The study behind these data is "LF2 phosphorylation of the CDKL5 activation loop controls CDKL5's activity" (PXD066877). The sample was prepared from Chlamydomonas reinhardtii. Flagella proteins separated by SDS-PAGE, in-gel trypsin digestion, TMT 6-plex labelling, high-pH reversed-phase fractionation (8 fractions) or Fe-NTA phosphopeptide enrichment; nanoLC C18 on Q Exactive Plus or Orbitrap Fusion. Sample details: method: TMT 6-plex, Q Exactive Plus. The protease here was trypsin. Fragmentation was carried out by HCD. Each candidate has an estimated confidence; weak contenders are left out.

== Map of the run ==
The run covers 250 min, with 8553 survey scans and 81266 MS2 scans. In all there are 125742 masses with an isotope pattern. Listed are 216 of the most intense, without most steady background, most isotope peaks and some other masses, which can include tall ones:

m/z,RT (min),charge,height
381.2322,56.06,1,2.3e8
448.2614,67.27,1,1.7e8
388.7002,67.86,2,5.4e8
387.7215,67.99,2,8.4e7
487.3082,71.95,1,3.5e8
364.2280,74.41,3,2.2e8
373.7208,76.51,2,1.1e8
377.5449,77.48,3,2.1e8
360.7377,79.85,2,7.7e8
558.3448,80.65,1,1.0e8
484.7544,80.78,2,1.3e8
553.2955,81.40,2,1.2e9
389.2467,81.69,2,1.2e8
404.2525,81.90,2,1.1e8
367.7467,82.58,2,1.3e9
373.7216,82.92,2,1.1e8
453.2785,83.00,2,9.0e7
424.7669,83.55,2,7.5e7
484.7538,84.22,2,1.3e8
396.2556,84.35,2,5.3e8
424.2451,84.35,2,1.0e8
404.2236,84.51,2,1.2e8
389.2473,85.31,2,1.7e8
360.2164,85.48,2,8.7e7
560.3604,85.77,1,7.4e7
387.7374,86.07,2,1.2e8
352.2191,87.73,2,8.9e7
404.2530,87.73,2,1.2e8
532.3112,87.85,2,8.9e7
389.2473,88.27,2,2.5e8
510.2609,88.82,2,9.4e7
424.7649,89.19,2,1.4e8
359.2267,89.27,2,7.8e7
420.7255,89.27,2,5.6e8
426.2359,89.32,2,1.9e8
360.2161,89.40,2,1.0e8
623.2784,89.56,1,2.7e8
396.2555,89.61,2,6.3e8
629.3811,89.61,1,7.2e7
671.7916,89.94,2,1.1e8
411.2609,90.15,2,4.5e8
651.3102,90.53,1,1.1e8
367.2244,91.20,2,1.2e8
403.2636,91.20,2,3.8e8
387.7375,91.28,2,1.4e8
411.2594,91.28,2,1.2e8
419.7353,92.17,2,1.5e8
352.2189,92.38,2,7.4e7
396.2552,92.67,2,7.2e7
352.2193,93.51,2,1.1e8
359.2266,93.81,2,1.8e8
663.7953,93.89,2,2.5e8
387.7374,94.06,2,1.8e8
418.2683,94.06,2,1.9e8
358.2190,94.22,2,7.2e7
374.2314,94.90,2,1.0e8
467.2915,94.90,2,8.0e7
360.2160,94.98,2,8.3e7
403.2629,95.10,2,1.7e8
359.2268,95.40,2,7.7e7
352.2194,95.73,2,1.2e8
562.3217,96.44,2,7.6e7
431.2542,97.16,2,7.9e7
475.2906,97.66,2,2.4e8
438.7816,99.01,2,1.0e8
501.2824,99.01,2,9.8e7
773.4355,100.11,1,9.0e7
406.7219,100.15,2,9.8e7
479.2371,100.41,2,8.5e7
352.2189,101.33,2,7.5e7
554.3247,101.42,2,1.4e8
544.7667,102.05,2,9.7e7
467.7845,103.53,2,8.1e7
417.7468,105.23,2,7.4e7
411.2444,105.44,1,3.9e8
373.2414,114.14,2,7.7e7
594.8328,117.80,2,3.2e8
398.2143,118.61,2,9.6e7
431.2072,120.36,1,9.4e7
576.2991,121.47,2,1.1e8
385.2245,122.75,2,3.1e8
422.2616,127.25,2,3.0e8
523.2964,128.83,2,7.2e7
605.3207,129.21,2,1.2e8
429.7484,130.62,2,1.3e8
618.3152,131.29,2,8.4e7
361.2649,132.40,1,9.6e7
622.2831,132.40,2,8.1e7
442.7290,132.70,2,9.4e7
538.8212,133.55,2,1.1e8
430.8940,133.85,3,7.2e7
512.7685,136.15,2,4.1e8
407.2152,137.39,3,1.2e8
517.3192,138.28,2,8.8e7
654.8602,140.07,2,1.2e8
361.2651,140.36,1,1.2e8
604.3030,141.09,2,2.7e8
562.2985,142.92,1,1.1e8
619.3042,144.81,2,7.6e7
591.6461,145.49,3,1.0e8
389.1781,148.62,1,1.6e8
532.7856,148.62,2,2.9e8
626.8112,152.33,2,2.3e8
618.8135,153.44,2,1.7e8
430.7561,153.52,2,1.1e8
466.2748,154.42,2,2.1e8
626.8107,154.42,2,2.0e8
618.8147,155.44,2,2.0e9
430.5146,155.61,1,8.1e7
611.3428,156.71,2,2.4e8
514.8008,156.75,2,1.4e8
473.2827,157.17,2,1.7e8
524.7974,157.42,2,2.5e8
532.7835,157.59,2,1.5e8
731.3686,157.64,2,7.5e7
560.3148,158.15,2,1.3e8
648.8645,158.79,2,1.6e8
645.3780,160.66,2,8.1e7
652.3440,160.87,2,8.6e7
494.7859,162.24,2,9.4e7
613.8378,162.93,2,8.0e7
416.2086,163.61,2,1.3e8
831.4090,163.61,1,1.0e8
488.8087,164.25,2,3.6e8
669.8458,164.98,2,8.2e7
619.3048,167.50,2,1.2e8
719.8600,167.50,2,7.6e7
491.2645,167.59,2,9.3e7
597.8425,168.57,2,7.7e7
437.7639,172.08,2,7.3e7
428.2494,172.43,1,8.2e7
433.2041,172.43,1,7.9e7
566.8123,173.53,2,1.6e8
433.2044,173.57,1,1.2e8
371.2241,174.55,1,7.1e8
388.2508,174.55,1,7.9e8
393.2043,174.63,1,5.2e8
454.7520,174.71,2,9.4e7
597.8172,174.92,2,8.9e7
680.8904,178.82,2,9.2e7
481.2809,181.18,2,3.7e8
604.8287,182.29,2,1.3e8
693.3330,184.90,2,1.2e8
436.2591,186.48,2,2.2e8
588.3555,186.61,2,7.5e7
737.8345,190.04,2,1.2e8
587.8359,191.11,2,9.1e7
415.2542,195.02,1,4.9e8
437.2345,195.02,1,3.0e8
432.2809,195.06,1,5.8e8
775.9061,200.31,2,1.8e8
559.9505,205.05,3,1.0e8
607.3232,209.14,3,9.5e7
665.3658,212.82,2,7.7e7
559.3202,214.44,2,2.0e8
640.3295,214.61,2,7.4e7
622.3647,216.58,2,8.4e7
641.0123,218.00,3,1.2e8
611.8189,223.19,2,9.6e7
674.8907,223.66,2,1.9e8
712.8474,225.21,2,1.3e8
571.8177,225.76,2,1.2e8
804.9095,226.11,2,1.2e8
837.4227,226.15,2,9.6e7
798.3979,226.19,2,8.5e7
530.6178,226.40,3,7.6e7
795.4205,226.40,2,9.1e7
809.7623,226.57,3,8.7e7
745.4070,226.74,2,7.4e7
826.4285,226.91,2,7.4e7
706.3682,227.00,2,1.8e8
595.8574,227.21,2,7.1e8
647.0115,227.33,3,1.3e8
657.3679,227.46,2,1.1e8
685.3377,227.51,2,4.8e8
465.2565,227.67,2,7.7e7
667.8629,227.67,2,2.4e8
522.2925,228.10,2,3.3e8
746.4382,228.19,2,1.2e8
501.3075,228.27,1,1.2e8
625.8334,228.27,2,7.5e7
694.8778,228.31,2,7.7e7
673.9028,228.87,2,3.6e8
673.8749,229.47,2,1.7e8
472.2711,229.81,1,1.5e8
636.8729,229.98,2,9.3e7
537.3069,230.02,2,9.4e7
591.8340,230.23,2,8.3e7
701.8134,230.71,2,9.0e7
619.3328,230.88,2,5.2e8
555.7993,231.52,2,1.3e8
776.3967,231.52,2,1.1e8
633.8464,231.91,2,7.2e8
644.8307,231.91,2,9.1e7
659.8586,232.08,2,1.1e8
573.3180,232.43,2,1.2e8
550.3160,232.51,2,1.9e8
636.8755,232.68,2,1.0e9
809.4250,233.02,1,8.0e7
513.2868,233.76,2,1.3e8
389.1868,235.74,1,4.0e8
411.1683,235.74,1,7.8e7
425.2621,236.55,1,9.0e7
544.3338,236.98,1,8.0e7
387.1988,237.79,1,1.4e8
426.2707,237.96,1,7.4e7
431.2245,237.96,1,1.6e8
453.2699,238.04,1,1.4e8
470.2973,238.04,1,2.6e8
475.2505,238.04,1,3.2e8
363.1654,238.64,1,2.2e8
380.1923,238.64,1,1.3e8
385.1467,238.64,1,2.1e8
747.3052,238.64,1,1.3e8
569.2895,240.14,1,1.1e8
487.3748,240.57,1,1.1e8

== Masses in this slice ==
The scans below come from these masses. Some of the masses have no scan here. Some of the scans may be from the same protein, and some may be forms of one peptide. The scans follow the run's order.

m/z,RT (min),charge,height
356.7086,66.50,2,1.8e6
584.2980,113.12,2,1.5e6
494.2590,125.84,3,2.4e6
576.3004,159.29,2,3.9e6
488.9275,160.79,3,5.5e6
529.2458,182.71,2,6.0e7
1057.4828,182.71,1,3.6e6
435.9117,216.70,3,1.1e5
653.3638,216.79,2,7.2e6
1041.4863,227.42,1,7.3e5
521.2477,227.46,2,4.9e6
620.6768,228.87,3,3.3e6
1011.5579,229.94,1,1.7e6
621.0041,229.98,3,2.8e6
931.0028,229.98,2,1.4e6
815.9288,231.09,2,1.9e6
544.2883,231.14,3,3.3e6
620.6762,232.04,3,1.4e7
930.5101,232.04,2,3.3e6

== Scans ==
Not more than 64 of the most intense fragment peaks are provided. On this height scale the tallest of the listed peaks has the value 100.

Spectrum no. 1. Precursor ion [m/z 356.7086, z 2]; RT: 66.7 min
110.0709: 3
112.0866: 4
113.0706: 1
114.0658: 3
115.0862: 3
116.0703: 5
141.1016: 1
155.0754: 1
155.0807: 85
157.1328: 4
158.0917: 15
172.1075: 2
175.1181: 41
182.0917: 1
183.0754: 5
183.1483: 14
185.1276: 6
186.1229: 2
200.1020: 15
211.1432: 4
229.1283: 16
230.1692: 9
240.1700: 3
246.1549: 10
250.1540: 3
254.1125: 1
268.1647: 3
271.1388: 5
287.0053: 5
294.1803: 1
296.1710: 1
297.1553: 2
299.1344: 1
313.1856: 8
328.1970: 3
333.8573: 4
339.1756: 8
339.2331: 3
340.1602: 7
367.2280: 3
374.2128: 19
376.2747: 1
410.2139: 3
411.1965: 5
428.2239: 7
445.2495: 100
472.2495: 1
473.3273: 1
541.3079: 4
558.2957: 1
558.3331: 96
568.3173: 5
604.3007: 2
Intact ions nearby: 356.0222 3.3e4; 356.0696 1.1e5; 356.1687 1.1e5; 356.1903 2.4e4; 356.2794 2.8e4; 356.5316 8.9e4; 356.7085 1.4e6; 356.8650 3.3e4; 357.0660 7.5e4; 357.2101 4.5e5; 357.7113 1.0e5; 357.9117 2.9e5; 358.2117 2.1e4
Leading candidate: GPLAQAR
ID confidence: 99%
Protein: Tektin (CHLREDRAFT_24358, A8J8F6)
Peak identities: 175.1181: y1, 246.1549: y2, 374.2128: y3, 445.2495: y4, 558.3331: y5, 328.1970: y6 2+, 155.0807: b2, 268.1647: b3, 158.0917: y1-NH3, 229.1283: y2-NH3, 428.2239: y4-NH3, 541.3079: y5-NH3, 250.1540: b3-H2O, 240.1700: a3, 157.1328: int LA-CO, 172.1075: int AQ-CO, 183.1483: int PL-CO, 185.1276: int LA, 200.1020: int AQ, 211.1432: int PL, 271.1388: int AQA, 313.1856: int LAQ, 112.0866: immonium R-NH3

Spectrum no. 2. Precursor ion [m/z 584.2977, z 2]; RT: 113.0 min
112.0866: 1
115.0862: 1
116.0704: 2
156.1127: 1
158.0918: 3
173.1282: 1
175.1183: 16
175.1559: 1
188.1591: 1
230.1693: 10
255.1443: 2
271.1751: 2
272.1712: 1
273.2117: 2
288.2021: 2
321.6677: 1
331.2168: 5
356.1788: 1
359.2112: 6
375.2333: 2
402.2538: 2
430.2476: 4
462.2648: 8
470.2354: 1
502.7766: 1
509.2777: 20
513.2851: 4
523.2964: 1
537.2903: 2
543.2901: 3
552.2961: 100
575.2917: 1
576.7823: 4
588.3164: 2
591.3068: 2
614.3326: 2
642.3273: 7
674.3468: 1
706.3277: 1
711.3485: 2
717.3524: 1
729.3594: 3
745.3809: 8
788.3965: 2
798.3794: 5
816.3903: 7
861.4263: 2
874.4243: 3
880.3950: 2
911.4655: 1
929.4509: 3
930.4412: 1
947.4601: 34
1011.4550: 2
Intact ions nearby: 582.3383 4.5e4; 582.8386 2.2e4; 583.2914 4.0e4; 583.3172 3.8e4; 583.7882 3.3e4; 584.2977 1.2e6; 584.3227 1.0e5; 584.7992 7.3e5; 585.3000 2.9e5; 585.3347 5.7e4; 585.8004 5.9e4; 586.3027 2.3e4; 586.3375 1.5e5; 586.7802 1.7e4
Leading candidate: [+229.1629]-EAM[+15.9949]ESSIR
ID confidence: 99%
Protein: Tektin (CHLREDRAFT_24358, A8J8F6)
Peak identities: 175.1183: y1, 288.2021: y2, 375.2333: y3, 462.2648: y4, 591.3068: y5, 359.2112: b1, 430.2476: b2, 706.3277: b4, 880.3950: b6, 158.0918: y1-NH3, 271.1751: y2-NH3, 674.3468: y6-CH4SO, 745.3809: y7-CH4SO, 513.2851: b3-CH4SO, 642.3273: b4-CH4SO, 729.3594: b5-CH4SO, 816.3903: b6-CH4SO, 331.2168: a1, 402.2538: a2, 552.2961: precursor-CH4SO 2+, 575.2917: precursor-H2O 2+, 112.0866: immonium R-NH3, 230.1693: tag ion

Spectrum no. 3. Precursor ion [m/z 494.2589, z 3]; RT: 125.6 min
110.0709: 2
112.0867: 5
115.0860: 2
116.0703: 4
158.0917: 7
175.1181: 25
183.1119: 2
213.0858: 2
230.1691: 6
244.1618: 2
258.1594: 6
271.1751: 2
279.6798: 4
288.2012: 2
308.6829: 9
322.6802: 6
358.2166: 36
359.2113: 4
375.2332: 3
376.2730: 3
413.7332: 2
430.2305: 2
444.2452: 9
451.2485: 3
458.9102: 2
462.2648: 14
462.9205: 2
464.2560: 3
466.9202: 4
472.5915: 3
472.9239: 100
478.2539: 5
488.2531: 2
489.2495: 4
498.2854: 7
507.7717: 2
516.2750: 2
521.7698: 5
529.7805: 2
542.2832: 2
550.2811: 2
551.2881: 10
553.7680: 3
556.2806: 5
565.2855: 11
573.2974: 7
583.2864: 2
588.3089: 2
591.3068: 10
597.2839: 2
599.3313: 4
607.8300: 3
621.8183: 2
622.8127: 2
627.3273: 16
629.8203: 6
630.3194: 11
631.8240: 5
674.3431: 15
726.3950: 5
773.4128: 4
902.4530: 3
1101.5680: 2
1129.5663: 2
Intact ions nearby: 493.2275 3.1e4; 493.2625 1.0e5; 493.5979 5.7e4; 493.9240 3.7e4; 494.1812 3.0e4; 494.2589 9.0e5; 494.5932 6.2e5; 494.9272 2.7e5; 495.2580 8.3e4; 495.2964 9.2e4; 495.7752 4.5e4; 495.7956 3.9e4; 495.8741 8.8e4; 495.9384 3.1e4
Leading candidate: unidentified

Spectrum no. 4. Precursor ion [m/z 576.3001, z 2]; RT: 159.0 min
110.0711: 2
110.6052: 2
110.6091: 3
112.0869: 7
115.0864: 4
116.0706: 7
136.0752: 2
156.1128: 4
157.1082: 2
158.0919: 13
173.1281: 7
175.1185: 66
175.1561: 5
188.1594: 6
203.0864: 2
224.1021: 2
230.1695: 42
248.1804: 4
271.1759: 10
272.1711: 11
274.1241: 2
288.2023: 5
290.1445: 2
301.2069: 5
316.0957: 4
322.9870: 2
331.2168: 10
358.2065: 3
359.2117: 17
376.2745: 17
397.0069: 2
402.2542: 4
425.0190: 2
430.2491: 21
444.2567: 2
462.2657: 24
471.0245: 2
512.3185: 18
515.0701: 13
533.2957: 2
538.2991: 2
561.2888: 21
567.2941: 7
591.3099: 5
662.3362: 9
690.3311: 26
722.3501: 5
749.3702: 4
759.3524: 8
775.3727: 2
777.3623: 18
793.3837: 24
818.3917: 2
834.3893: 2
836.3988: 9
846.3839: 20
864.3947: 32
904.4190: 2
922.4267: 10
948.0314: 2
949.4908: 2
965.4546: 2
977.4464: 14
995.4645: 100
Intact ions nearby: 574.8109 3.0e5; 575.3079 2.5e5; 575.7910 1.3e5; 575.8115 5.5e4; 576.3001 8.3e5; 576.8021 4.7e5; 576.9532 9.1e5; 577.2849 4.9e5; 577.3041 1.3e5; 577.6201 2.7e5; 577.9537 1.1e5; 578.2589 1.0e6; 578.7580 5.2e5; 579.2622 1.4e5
Relative to scan 2, this peptide measures about 16.00 Da lighter. Shared peaks include scan 2's b1, b2, y1, y2, y4 and y5. Moved by the same mass: that scan's b4 to 690.3311, b6 to 864.3947.
Leading candidate: [+229.1629]-EAMESSIR
ID confidence: 99%
Protein: Tektin (CHLREDRAFT_24358, A8J8F6)
Peak identities: 175.1185: y1, 288.2023: y2, 462.2657: y4, 591.3099: y5, 722.3501: y6, 793.3837: y7, 359.2117: b1, 430.2491: b2, 561.2888: b3, 690.3311: b4, 777.3623: b5, 864.3947: b6, 157.1082: y1-H2O, 158.0919: y1-NH3, 271.1759: y2-NH3, 358.2065: y3-NH3, 444.2567: y4-H2O, 775.3727: y7-H2O, 759.3524: b5-H2O, 846.3839: b6-H2O, 331.2168: a1, 402.2542: a2, 533.2957: a3, 662.3362: a4, 749.3702: a5, 836.3988: a6, 567.2941: precursor-H2O 2+, 203.0864: int AM, 112.0869: immonium R-NH3, 230.1695: tag ion

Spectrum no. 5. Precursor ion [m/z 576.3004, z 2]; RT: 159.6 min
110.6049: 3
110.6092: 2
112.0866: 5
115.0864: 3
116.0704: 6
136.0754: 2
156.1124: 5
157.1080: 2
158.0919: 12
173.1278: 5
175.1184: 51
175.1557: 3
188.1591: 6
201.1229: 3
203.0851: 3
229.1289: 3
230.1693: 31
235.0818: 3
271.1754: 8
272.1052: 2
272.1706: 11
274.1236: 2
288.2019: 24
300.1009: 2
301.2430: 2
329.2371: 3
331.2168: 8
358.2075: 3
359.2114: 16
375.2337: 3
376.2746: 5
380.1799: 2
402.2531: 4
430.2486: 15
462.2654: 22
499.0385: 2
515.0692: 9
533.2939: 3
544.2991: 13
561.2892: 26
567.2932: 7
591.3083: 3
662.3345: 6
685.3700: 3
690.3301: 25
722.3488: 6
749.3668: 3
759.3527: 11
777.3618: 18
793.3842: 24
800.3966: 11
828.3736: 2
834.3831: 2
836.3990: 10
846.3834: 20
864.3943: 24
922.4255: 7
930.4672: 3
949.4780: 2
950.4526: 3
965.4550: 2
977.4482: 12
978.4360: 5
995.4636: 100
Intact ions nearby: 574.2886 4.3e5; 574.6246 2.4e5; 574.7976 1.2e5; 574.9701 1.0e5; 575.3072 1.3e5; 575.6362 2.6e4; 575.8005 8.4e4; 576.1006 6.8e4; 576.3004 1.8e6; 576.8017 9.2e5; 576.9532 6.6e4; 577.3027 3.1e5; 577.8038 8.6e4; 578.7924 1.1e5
The same precursor as scan 4. Shared peaks include scan 4's b5, b6, y1, y2, y4, y5, y6 and y7.
Leading candidate: [+229.1629]-EAMESSIR
ID confidence: 99%
Protein: Tektin (CHLREDRAFT_24358, A8J8F6)
Peak identities: 175.1184: y1, 288.2019: y2, 375.2337: y3, 462.2654: y4, 591.3083: y5, 722.3488: y6, 793.3842: y7, 359.2114: b1, 430.2486: b2, 561.2892: b3, 690.3301: b4, 777.3618: b5, 864.3943: b6, 157.1080: y1-H2O, 158.0919: y1-NH3, 271.1754: y2-NH3, 358.2075: y3-NH3, 759.3527: b5-H2O, 846.3834: b6-H2O, 331.2168: a1, 402.2531: a2, 533.2939: a3, 662.3345: a4, 749.3668: a5, 836.3990: a6, 567.2932: precursor-H2O 2+, 173.1278: int SI-CO, 201.1229: int SI, 203.0851: int AM, 112.0866: immonium R-NH3, 230.1693: tag ion

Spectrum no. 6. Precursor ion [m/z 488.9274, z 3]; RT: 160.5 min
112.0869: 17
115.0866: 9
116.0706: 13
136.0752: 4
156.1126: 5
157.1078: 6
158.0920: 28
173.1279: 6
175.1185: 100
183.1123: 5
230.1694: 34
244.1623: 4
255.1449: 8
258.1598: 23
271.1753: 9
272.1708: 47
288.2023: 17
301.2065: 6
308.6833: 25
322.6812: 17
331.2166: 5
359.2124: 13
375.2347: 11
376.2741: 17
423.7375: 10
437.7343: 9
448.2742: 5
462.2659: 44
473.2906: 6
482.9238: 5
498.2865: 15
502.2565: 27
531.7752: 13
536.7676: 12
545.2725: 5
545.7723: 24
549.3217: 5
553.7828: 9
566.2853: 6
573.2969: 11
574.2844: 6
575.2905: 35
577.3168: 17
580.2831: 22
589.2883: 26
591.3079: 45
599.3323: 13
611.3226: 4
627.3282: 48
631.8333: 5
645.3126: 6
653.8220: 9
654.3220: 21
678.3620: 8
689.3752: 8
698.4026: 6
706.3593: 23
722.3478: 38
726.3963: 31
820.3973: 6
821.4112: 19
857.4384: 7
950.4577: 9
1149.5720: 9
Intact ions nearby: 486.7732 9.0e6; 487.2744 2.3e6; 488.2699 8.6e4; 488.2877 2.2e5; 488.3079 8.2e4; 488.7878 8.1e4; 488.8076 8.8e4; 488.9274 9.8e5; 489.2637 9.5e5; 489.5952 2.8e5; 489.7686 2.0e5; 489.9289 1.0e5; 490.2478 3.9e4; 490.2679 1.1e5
Leading candidate: unknown

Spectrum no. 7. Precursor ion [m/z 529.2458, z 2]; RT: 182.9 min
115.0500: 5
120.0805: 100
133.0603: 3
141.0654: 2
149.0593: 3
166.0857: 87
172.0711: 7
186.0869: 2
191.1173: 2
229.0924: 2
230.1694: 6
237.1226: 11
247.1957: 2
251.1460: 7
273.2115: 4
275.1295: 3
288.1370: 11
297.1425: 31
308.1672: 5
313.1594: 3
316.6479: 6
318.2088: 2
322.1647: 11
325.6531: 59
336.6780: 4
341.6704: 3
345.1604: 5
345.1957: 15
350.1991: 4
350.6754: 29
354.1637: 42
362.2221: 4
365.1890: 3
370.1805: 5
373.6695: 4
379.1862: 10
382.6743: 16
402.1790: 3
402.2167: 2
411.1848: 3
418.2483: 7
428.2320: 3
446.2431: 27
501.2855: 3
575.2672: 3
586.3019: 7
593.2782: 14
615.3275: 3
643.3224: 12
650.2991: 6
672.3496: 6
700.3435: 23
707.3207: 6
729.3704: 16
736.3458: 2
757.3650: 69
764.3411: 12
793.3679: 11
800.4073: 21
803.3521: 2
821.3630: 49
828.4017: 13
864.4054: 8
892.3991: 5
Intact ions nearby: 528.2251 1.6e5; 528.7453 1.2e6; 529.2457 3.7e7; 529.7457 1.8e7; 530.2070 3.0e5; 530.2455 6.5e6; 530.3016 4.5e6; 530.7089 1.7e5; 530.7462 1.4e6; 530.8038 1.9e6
Leading candidate: [+229.1629]-DTM[+15.9949]GGGGAF
ID confidence: 99%
Protein: Tektin (CHLREDRAFT_24358, A8J8F6)
Peak identities: 166.0857: y1, 237.1226: y2, 345.1957: b1, 446.2431: b2, 593.2782: b3, 650.2991: b4, 707.3207: b5, 764.3411: b6, 821.3630: b7, 892.3991: b8, 428.2320: b2-H2O, 575.2672: b3-H2O, 586.3019: b4-CH4SO, 643.3224: b5-CH4SO, 700.3435: b6-CH4SO, 757.3650: b7-CH4SO, 803.3521: b7-H2O, 828.4017: b8-CH4SO, 418.2483: a2, 736.3458: a6, 793.3679: a7, 864.4054: a8, 115.0500: int GG, 172.0711: int GGG, 186.0869: int GGA, 229.0924: int GGGG, 120.0805: immonium F, 230.1694: tag ion

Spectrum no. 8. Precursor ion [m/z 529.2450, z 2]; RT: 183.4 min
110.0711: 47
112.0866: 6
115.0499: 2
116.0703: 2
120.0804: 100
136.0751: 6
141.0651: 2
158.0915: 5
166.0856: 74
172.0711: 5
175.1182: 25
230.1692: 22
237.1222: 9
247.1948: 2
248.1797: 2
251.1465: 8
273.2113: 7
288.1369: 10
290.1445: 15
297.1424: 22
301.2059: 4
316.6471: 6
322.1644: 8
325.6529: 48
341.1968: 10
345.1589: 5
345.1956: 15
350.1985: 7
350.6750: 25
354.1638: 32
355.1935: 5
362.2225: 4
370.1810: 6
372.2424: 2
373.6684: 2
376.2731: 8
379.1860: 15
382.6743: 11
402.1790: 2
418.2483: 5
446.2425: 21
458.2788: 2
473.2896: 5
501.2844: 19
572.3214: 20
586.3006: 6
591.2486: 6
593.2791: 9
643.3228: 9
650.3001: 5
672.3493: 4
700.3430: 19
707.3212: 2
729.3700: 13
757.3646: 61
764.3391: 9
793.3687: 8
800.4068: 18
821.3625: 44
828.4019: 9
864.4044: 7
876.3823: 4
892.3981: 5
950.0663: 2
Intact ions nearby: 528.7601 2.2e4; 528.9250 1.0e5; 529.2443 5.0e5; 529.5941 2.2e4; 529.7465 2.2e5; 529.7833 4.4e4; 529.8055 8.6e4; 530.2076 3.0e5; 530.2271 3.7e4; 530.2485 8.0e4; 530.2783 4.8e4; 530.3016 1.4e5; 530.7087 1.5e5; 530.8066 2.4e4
The same precursor as scan 7. Recurring here: that scan's b3, b4, b5, b6, b7, b8, y1 and y2.
Leading candidate: [+229.1629]-DTM[+15.9949]GGGGAF
ID confidence: 99%
Protein: Tektin (CHLREDRAFT_24358, A8J8F6)
Peak identities: 166.0856: y1, 237.1222: y2, 345.1956: b1, 446.2425: b2, 593.2791: b3, 650.3001: b4, 707.3212: b5, 764.3391: b6, 821.3625: b7, 892.3981: b8, 586.3006: b4-CH4SO, 643.3228: b5-CH4SO, 700.3430: b6-CH4SO, 757.3646: b7-CH4SO, 828.4019: b8-CH4SO, 418.2483: a2, 793.3687: a7, 864.4044: a8, 172.0711: int GGG, 120.0804: immonium F, 230.1692: tag ion

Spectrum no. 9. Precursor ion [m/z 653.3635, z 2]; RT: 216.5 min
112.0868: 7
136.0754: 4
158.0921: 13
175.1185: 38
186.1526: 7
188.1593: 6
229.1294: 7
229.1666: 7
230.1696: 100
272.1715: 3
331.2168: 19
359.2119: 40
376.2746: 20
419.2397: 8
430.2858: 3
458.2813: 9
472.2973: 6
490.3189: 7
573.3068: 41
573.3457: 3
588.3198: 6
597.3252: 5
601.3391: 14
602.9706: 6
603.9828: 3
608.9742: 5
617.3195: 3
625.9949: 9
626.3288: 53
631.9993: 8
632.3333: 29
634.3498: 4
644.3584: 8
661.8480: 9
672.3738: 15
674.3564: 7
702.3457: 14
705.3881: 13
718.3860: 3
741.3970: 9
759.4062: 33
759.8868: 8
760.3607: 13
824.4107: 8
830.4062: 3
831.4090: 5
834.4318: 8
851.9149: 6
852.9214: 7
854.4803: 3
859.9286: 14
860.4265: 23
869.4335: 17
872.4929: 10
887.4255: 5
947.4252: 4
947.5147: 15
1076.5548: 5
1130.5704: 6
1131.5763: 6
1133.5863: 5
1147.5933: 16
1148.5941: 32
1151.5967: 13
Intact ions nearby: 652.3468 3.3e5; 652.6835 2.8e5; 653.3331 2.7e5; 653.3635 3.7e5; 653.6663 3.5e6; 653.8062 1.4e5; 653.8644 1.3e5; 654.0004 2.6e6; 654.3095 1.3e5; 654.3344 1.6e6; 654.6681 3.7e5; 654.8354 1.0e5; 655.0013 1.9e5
Leading candidate: [+229.1629]-ELEASLTSAR
ID confidence: 99%
Protein: Tektin (CHLREDRAFT_24358, A8J8F6)
Peak identities: 175.1185: y1, 634.3498: y6, 705.3881: y7, 834.4318: y8, 947.5147: y9, 359.2119: b1, 472.2973: b2, 601.3391: b3, 672.3738: b4, 759.4062: b5, 872.4929: b6, 158.0921: y1-NH3, 229.1294: y2-NH3, 617.3195: y6-NH3, 741.3970: b5-H2O, 854.4803: b6-H2O, 331.2168: a1, 573.3457: a3, 644.3584: precursor-H2O 2+, 112.0868: immonium R-NH3, 230.1696: tag ion

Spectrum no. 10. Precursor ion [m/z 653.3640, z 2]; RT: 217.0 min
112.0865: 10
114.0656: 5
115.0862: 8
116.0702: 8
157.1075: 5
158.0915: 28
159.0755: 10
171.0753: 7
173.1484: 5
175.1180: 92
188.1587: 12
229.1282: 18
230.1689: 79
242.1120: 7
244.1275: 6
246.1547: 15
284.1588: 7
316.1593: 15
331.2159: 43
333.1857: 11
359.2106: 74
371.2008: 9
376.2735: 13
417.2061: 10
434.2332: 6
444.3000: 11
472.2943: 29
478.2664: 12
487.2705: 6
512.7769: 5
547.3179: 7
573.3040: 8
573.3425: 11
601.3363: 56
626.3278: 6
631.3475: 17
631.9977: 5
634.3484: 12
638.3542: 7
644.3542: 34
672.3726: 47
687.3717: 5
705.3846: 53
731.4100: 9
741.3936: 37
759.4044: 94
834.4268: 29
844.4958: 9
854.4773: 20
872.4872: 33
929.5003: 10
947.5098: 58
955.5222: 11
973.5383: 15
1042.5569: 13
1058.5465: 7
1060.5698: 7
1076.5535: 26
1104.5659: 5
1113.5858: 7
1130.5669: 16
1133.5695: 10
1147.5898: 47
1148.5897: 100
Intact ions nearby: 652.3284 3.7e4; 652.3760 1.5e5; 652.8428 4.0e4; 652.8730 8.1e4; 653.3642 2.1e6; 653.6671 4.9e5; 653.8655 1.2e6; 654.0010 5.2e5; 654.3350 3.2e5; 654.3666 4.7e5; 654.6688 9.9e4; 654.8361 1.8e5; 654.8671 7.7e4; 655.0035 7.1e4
Same precursor as scan 9. Recurring here: scan 9's b4, b5, b6, y1, y6, y7, y8 and y9.
Leading candidate: [+229.1629]-ELEASLTSAR
ID confidence: 99%
Protein: Tektin (CHLREDRAFT_24358, A8J8F6)
Peak identities: 175.1180: y1, 246.1547: y2, 333.1857: y3, 434.2332: y4, 547.3179: y5, 634.3484: y6, 705.3846: y7, 834.4268: y8, 947.5098: y9, 359.2106: b1, 472.2943: b2, 601.3363: b3, 672.3726: b4, 759.4044: b5, 872.4872: b6, 973.5383: b7, 1060.5698: b8, 157.1075: y1-H2O, 158.0915: y1-NH3, 229.1282: y2-NH3, 316.1593: y3-NH3, 417.2061: y4-NH3, 687.3717: y7-H2O, 929.5003: y9-H2O, 741.3936: b5-H2O, 854.4773: b6-H2O, 955.5222: b7-H2O, 1042.5569: b8-H2O, 1113.5858: b9-H2O, 331.2159: a1, 444.3000: a2, 573.3425: a3, 731.4100: a5, 844.4958: a6, 644.3542: precursor-H2O 2+, 159.0755: int AS, 112.0865: immonium R-NH3, 230.1689: tag ion

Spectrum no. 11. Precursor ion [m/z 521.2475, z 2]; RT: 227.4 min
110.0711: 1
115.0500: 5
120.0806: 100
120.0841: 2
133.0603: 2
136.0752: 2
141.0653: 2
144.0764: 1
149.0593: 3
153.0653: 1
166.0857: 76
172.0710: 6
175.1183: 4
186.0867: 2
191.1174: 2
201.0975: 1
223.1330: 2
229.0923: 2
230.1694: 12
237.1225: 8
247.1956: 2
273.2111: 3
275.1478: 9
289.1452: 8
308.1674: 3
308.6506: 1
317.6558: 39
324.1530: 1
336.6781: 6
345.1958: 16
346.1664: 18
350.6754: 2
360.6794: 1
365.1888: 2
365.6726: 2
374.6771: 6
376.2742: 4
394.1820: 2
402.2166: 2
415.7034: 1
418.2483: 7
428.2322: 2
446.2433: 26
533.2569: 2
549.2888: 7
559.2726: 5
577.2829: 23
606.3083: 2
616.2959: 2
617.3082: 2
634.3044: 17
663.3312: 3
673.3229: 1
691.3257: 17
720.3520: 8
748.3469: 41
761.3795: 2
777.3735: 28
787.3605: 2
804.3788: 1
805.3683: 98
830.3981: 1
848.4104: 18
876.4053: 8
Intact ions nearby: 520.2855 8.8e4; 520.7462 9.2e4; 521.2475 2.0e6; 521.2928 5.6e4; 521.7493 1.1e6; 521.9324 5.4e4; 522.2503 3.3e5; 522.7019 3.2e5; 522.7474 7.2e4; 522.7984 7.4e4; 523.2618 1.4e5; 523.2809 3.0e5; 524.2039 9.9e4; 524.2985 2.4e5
Against scan 8, the neutral mass is about 16.00 Da lighter. Shared peaks include that scan's b1, b2, y1 and y2. Shifted by that mass: scan 8's b3 to 577.2829, b4 to 634.3044, b5 to 691.3257, b6 to 748.3469, b7 to 805.3683.
Leading candidate: [+229.1629]-DTMGGGGAF
ID confidence: 99%
Protein: Tektin (CHLREDRAFT_24358, A8J8F6)
Peak identities: 166.0857: y1, 237.1225: y2, 345.1958: b1, 446.2433: b2, 577.2829: b3, 634.3044: b4, 691.3257: b5, 748.3469: b6, 805.3683: b7, 876.4053: b8, 428.2322: b2-H2O, 559.2726: b3-H2O, 616.2959: b4-H2O, 787.3605: b7-H2O, 418.2483: a2, 549.2888: a3, 606.3083: a4, 663.3312: a5, 720.3520: a6, 777.3735: a7, 848.4104: a8, 115.0500: int GG, 172.0710: int GGG, 186.0867: int GGA, 229.0923: int GGGG, 120.0806: immonium F, 230.1694: tag ion

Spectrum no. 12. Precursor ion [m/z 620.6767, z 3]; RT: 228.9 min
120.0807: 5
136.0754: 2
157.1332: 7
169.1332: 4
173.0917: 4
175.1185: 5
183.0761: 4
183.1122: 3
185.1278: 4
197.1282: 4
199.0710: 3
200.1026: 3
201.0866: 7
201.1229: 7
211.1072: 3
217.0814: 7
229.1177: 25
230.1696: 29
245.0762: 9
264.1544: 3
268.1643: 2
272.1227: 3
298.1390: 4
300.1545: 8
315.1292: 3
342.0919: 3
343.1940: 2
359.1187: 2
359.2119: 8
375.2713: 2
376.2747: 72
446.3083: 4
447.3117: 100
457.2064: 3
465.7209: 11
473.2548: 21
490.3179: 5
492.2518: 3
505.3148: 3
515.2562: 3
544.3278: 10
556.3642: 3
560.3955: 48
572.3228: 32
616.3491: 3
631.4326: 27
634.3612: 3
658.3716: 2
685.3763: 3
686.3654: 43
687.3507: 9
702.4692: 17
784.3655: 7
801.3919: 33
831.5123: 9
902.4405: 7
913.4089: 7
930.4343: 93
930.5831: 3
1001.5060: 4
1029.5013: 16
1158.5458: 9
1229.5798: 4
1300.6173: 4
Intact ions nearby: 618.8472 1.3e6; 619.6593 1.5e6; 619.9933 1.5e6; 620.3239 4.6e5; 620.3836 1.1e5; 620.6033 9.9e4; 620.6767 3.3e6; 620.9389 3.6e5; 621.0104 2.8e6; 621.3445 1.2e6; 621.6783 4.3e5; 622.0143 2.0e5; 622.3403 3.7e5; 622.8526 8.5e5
Leading candidate: [+229.1629]-ENVNDEVEAALAK[+229.1629]
ID confidence: 99%
Protein: Tektin (CHLREDRAFT_24358, A8J8F6)
Peak identities: 376.2747: y1, 447.3117: y2, 560.3955: y3, 631.4326: y4, 702.4692: y5, 831.5123: y6, 930.5831: y7, 359.2119: b1, 473.2548: b2, 572.3228: b3, 686.3654: b4, 801.3919: b5, 930.4343: b6, 1029.5013: b7, 1158.5458: b8, 1229.5798: b9, 1300.6173: b10, 685.3763: y11-H2O 2+, 784.3655: b5-NH3, 913.4089: b6-NH3, 544.3278: a3, 658.3716: a4, 902.4405: a6, 1001.5060: a7, 157.1332: int AL-CO, 173.0917: int EA-CO, 183.0761: int EA-H2O, 185.1278: int AL, 201.0866: int EA, 201.1229: int EV-CO, 211.1072: int EV-H2O, 217.0814: int DE-CO, 229.1177: int EV, 245.0762: int DE, 272.1227: int EAA, 300.1545: int VEA, 359.1187: int NDE, 230.1696: tag ion

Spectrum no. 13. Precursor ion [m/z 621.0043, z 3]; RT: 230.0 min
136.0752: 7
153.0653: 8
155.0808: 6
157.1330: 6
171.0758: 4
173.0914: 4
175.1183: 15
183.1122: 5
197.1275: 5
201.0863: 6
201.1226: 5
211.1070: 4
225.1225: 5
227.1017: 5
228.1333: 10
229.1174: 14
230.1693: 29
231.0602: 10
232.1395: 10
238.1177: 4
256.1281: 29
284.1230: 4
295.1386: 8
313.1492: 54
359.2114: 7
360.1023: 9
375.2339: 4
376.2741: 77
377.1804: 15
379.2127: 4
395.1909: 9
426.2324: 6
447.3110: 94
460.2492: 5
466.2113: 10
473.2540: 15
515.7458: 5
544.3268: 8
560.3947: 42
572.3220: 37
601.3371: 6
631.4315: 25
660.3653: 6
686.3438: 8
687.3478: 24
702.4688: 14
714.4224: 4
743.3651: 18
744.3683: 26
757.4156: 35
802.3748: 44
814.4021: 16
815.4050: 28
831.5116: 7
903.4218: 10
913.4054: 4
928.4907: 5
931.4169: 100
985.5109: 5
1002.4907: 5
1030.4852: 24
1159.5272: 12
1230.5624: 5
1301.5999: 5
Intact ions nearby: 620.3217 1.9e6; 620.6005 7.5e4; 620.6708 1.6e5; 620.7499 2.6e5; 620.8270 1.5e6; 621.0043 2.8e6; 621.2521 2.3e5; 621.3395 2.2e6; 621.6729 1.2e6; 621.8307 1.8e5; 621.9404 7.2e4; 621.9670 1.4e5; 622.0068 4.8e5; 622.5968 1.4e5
Relative to scan 12, the neutral mass is about 0.98 Da heavier. Recurring here: that scan's b2, b3, y1, y2, y3, y4, y5 and y6. Shifted by that mass: scan 12's b4 to 687.3478, b5 to 802.3748, b6 to 931.4169, b7 to 1030.4852, b8 to 1159.5272.
Leading candidate: [+229.1629]-ENVN[+0.9840]DEVEAALAK[+229.1629]
ID confidence: 99%
Protein: Tektin (CHLREDRAFT_24358, A8J8F6)
Peak identities: 376.2741: y1, 447.3110: y2, 560.3947: y3, 631.4315: y4, 702.4688: y5, 831.5116: y6, 359.2114: b1, 473.2540: b2, 572.3220: b3, 687.3478: b4, 802.3748: b5, 931.4169: b6, 1030.4852: b7, 1159.5272: b8, 1230.5624: b9, 1301.5999: b10, 913.4054: b6-H2O, 544.3268: a3, 903.4218: a6, 1002.4907: a7, 173.0914: int EA-CO, 201.0863: int EA, 201.1226: int EV-CO, 211.1070: int EV-H2O, 229.1174: int EV, 231.0602: int N[+0.9840]D, 360.1023: int N[+0.9840]DE, 230.1693: tag ion

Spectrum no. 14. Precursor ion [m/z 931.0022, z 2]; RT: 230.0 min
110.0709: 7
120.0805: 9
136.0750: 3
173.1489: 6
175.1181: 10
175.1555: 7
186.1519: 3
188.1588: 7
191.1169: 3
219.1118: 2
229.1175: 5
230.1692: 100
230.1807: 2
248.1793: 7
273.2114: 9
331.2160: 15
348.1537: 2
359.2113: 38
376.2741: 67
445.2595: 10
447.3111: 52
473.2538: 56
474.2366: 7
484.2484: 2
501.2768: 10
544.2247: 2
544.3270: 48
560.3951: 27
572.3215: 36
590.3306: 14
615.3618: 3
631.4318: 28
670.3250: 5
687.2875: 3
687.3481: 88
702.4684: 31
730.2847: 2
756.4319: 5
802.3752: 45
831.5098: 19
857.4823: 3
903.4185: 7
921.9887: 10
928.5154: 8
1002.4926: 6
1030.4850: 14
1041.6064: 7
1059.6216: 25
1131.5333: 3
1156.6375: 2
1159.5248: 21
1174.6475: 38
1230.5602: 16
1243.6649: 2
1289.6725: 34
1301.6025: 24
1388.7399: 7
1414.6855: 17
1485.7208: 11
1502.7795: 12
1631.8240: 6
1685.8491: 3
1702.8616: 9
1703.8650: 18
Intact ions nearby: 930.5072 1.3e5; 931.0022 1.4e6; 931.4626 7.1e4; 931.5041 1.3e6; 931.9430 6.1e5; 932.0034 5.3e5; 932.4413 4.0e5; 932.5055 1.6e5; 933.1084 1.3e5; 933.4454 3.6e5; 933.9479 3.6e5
The same neutral mass as scan 13, at another charge and at about the same time. Shared peaks include that scan's b9, b10, y1, y2, y3, y4, y5 and y6.
Leading candidate: [+229.1629]-ENVN[+0.9840]DEVEAALAK[+229.1629]
ID confidence: 99%
Protein: Tektin (CHLREDRAFT_24358, A8J8F6)
Peak identities: 376.2741: y1, 447.3111: y2, 560.3951: y3, 631.4318: y4, 702.4684: y5, 831.5098: y6, 1059.6216: y8, 1174.6475: y9, 1289.6725: y10, 1388.7399: y11, 1502.7795: y12, 359.2113: b1, 473.2538: b2, 572.3215: b3, 687.3481: b4, 802.3752: b5, 1030.4850: b7, 1159.5248: b8, 1230.5602: b9, 1301.6025: b10, 1414.6855: b11, 1485.7208: b12, 1041.6064: y8-H2O, 1156.6375: y9-H2O, 670.3250: b4-NH3, 331.2160: a1, 445.2595: a2, 544.3270: a3, 1002.4926: a7, 1131.5333: a8, 921.9887: precursor-H2O 2+, 229.1175: int EV, 230.1692: tag ion

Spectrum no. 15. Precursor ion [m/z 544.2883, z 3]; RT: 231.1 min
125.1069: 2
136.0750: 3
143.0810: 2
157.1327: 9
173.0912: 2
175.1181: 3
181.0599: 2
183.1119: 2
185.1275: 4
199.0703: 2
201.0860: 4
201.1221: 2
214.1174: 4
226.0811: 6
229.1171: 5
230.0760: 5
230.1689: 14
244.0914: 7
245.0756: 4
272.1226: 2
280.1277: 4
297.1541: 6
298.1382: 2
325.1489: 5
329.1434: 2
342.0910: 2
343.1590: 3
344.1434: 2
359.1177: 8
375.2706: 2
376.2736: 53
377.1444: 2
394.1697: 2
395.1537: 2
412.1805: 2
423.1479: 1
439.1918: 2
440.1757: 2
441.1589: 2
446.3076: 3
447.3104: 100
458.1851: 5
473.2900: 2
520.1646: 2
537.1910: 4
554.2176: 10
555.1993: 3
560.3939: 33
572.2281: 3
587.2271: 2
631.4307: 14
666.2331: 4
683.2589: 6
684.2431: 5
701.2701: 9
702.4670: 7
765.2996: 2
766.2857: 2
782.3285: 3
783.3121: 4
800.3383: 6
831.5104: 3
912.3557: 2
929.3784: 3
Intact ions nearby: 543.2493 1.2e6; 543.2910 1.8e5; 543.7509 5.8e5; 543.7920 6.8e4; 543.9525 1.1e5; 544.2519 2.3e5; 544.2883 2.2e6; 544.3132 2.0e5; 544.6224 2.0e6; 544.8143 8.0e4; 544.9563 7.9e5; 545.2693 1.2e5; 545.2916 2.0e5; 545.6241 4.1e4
Compared with scan 12, the neutral mass is about 229.17 Da lighter. Shared peaks include scan 12's y1, y2, y3, y4, y5 and y6. Moved by the same mass: scan 12's b2 to 244.0914, b3 to 343.1590, b5 to 572.2281, b6 to 701.2701, b7 to 800.3383.
Leading candidate: ENVNDEVEAALAK[+229.1629]
ID confidence: 99%
Protein: Tektin (CHLREDRAFT_24358, A8J8F6)
Peak identities: 376.2736: y1, 447.3104: y2, 560.3939: y3, 631.4307: y4, 702.4670: y5, 831.5104: y6, 244.0914: b2, 343.1590: b3, 572.2281: b5, 701.2701: b6, 800.3383: b7, 929.3784: b8, 226.0811: b2-H2O, 325.1489: b3-H2O, 439.1918: b4-H2O, 440.1757: b4-NH3, 554.2176: b5-H2O, 555.1993: b5-NH3, 683.2589: b6-H2O, 684.2431: b6-NH3, 782.3285: b7-H2O, 783.3121: b7-NH3, 912.3557: b8-NH3, 143.0810: int AA, 157.1327: int AL-CO, 173.0912: int EA-CO, 185.1275: int AL, 201.0860: int EA, 201.1221: int EV-CO, 214.1174: int NV, 229.1171: int EV, 230.0760: int ND, 245.0756: int DE, 272.1226: int EAA, 329.1434: int VND, 344.1434: int DEV, 359.1177: int NDE, 458.1851: int VNDE, 230.1689: tag ion

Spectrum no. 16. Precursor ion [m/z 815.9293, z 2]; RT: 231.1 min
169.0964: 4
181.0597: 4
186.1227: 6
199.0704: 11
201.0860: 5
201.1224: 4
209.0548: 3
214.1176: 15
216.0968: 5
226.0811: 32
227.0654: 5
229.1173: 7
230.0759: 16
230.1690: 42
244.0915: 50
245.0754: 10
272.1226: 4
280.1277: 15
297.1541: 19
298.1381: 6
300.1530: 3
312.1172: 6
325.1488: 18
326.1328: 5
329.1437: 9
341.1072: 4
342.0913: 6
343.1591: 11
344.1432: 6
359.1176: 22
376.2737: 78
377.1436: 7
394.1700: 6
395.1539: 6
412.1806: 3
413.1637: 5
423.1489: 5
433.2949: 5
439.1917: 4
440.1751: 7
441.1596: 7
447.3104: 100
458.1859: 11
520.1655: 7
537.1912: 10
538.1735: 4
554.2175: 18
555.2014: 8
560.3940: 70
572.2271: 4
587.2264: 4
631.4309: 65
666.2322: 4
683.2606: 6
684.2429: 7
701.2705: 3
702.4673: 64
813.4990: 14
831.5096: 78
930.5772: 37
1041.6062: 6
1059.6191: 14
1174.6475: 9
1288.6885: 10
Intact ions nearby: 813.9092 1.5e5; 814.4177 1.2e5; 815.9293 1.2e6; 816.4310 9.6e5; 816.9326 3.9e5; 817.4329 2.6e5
Same neutral mass as scan 15, at another charge and at about the same time. Shared peaks include scan 15's b5, b6, y1, y2, y3, y4, y5 and y6.
Leading candidate: ENVNDEVEAALAK[+229.1629]
ID confidence: 99%
Protein: Tektin (CHLREDRAFT_24358, A8J8F6)
Peak identities: 376.2737: y1, 447.3104: y2, 560.3940: y3, 631.4309: y4, 702.4673: y5, 831.5096: y6, 930.5772: y7, 1059.6191: y8, 1174.6475: y9, 1288.6885: y10, 244.0915: b2, 343.1591: b3, 572.2271: b5, 701.2705: b6, 813.4990: y6-H2O, 1041.6062: y8-H2O, 226.0811: b2-H2O, 227.0654: b2-NH3, 325.1488: b3-H2O, 326.1328: b3-NH3, 439.1917: b4-H2O, 440.1751: b4-NH3, 554.2175: b5-H2O, 555.2014: b5-NH3, 683.2606: b6-H2O, 684.2429: b6-NH3, 216.0968: a2, 186.1227: int NV-CO, 201.0860: int EA, 201.1224: int EV-CO, 214.1176: int NV, 229.1173: int EV, 230.0759: int ND, 245.0754: int DE, 272.1226: int EAA, 300.1530: int VEA, 329.1437: int VND, 341.1072: int NDE-H2O, 344.1432: int DEV, 359.1176: int NDE, 458.1859: int VNDE, 230.1690: tag ion

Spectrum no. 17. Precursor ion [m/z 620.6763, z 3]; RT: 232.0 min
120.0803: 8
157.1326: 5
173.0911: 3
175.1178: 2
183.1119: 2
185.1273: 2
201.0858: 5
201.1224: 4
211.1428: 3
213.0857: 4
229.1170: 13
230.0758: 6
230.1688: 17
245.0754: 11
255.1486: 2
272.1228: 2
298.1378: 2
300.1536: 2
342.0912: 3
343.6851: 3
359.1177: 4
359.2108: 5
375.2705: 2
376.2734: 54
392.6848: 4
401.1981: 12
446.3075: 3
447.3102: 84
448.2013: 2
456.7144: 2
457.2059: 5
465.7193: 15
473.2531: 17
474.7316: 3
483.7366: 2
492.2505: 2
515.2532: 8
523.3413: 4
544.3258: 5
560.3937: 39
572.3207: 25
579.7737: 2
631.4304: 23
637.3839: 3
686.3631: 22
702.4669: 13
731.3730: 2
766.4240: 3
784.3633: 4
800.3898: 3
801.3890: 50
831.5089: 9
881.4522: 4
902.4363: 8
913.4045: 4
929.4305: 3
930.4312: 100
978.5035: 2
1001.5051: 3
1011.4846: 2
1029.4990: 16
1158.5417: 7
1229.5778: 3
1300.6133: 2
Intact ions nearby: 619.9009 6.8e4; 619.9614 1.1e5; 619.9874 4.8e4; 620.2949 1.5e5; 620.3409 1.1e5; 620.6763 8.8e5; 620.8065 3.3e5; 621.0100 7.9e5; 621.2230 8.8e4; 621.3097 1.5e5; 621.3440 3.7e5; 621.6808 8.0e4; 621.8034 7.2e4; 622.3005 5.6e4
The same precursor as scan 12, but 3 min later. The peaks in common include scan 12's b9, b10, y1, y2, y3, y4, y5 and y6.
Leading candidate: [+229.1629]-ENVNDEVEAALAK[+229.1629]
ID confidence: 99%
Protein: Tektin (CHLREDRAFT_24358, A8J8F6)
Peak identities: 376.2734: y1, 447.3102: y2, 560.3937: y3, 631.4304: y4, 702.4669: y5, 831.5089: y6, 359.2108: b1, 473.2531: b2, 572.3207: b3, 686.3631: b4, 801.3890: b5, 930.4312: b6, 1029.4990: b7, 1158.5417: b8, 1229.5778: b9, 1300.6133: b10, 784.3633: b5-NH3, 913.4045: b6-NH3, 1011.4846: b7-H2O, 544.3258: a3, 902.4363: a6, 1001.5051: a7, 157.1326: int AL-CO, 173.0911: int EA-CO, 185.1273: int AL, 201.0858: int EA, 201.1224: int EV-CO, 229.1170: int EV, 230.0758: int ND, 245.0754: int DE, 272.1228: int EAA, 300.1536: int VEA, 359.1177: int NDE, 230.1688: tag ion

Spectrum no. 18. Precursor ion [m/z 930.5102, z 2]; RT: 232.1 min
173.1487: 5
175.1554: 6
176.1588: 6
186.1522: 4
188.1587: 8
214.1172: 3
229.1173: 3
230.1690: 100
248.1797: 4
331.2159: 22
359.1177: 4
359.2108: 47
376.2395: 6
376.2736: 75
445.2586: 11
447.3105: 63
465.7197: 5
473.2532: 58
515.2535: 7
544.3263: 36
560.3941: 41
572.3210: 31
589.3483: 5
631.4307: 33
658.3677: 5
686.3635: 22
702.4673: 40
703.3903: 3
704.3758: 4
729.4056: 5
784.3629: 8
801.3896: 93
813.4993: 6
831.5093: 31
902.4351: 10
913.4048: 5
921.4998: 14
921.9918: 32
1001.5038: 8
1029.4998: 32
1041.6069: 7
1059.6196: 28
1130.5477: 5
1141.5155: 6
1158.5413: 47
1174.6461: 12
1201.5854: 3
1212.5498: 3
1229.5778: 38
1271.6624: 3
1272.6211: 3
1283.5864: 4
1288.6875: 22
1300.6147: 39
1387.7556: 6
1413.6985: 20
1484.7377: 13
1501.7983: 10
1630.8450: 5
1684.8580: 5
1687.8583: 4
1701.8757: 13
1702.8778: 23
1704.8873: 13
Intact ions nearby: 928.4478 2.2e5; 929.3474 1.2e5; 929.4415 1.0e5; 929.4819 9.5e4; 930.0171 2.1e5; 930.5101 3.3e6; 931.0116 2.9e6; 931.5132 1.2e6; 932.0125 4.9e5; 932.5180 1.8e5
Same neutral mass as scan 17, in a different charge state and at about the same time. Recurring here: scan 17's b9, b10, y1, y2, y3, y4, y5 and y6.
Leading candidate: [+229.1629]-ENVNDEVEAALAK[+229.1629]
ID confidence: 99%
Protein: Tektin (CHLREDRAFT_24358, A8J8F6)
Peak identities: 376.2736: y1, 447.3105: y2, 560.3941: y3, 631.4307: y4, 702.4673: y5, 831.5093: y6, 1059.6196: y8, 1174.6461: y9, 1288.6875: y10, 1387.7556: y11, 1501.7983: y12, 359.2108: b1, 473.2532: b2, 572.3210: b3, 686.3635: b4, 801.3896: b5, 1029.4998: b7, 1158.5413: b8, 1229.5778: b9, 1300.6147: b10, 1413.6985: b11, 1484.7377: b12, 813.4993: y6-H2O, 1041.6069: y8-H2O, 1271.6624: y10-NH3, 784.3629: b5-NH3, 913.4048: b6-NH3, 1141.5155: b8-NH3, 1212.5498: b9-NH3, 1283.5864: b10-NH3, 331.2159: a1, 445.2586: a2, 544.3263: a3, 658.3677: a4, 1001.5038: a7, 1130.5477: a8, 1201.5854: a9, 1272.6211: a10, 921.4998: precursor-H2O 2+, 921.9918: precursor-NH3 2+, 214.1172: int NV, 229.1173: int EV, 359.1177: int NDE, 230.1690: tag ion

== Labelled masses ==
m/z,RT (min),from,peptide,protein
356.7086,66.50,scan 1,GPLAQAR,CHLREDRAFT_24358
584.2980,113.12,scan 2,[+229.1629]-EAM[+15.9949]ESSIR,CHLREDRAFT_24358
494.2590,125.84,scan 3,unknown,-
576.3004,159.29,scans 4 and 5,[+229.1629]-EAMESSIR,CHLREDRAFT_24358
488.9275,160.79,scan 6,unknown,-
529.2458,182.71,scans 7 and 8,[+229.1629]-DTM[+15.9949]GGGGAF,CHLREDRAFT_24358
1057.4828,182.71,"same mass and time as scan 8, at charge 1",[+229.1629]-DTM[+15.9949]GGGGAF,CHLREDRAFT_24358
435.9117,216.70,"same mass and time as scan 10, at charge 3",[+229.1629]-ELEASLTSAR,CHLREDRAFT_24358
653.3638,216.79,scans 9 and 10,[+229.1629]-ELEASLTSAR,CHLREDRAFT_24358
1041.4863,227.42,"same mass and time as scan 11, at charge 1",[+229.1629]-DTMGGGGAF,CHLREDRAFT_24358
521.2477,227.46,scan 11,[+229.1629]-DTMGGGGAF,CHLREDRAFT_24358
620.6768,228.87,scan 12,[+229.1629]-ENVNDEVEAALAK[+229.1629],CHLREDRAFT_24358
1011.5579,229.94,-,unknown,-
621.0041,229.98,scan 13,[+229.1629]-ENVN[+0.9840]DEVEAALAK[+229.1629],CHLREDRAFT_24358
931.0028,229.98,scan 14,[+229.1629]-ENVN[+0.9840]DEVEAALAK[+229.1629],CHLREDRAFT_24358
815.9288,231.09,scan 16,ENVNDEVEAALAK[+229.1629],CHLREDRAFT_24358
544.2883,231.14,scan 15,ENVNDEVEAALAK[+229.1629],CHLREDRAFT_24358
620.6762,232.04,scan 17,[+229.1629]-ENVNDEVEAALAK[+229.1629],CHLREDRAFT_24358
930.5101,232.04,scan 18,[+229.1629]-ENVNDEVEAALAK[+229.1629],CHLREDRAFT_24358

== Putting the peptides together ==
- Scans 1, 2, 4, 5, 7, 8, 9, 10, 11, 12, 13, 14, 15, 16, 17 and 18: 5 peptides of Tektin (CHLREDRAFT_24358, A8J8F6). These scans cover residues 331-337, 350-362, 450-459, 463-470 and 474-482 of its 482 residues.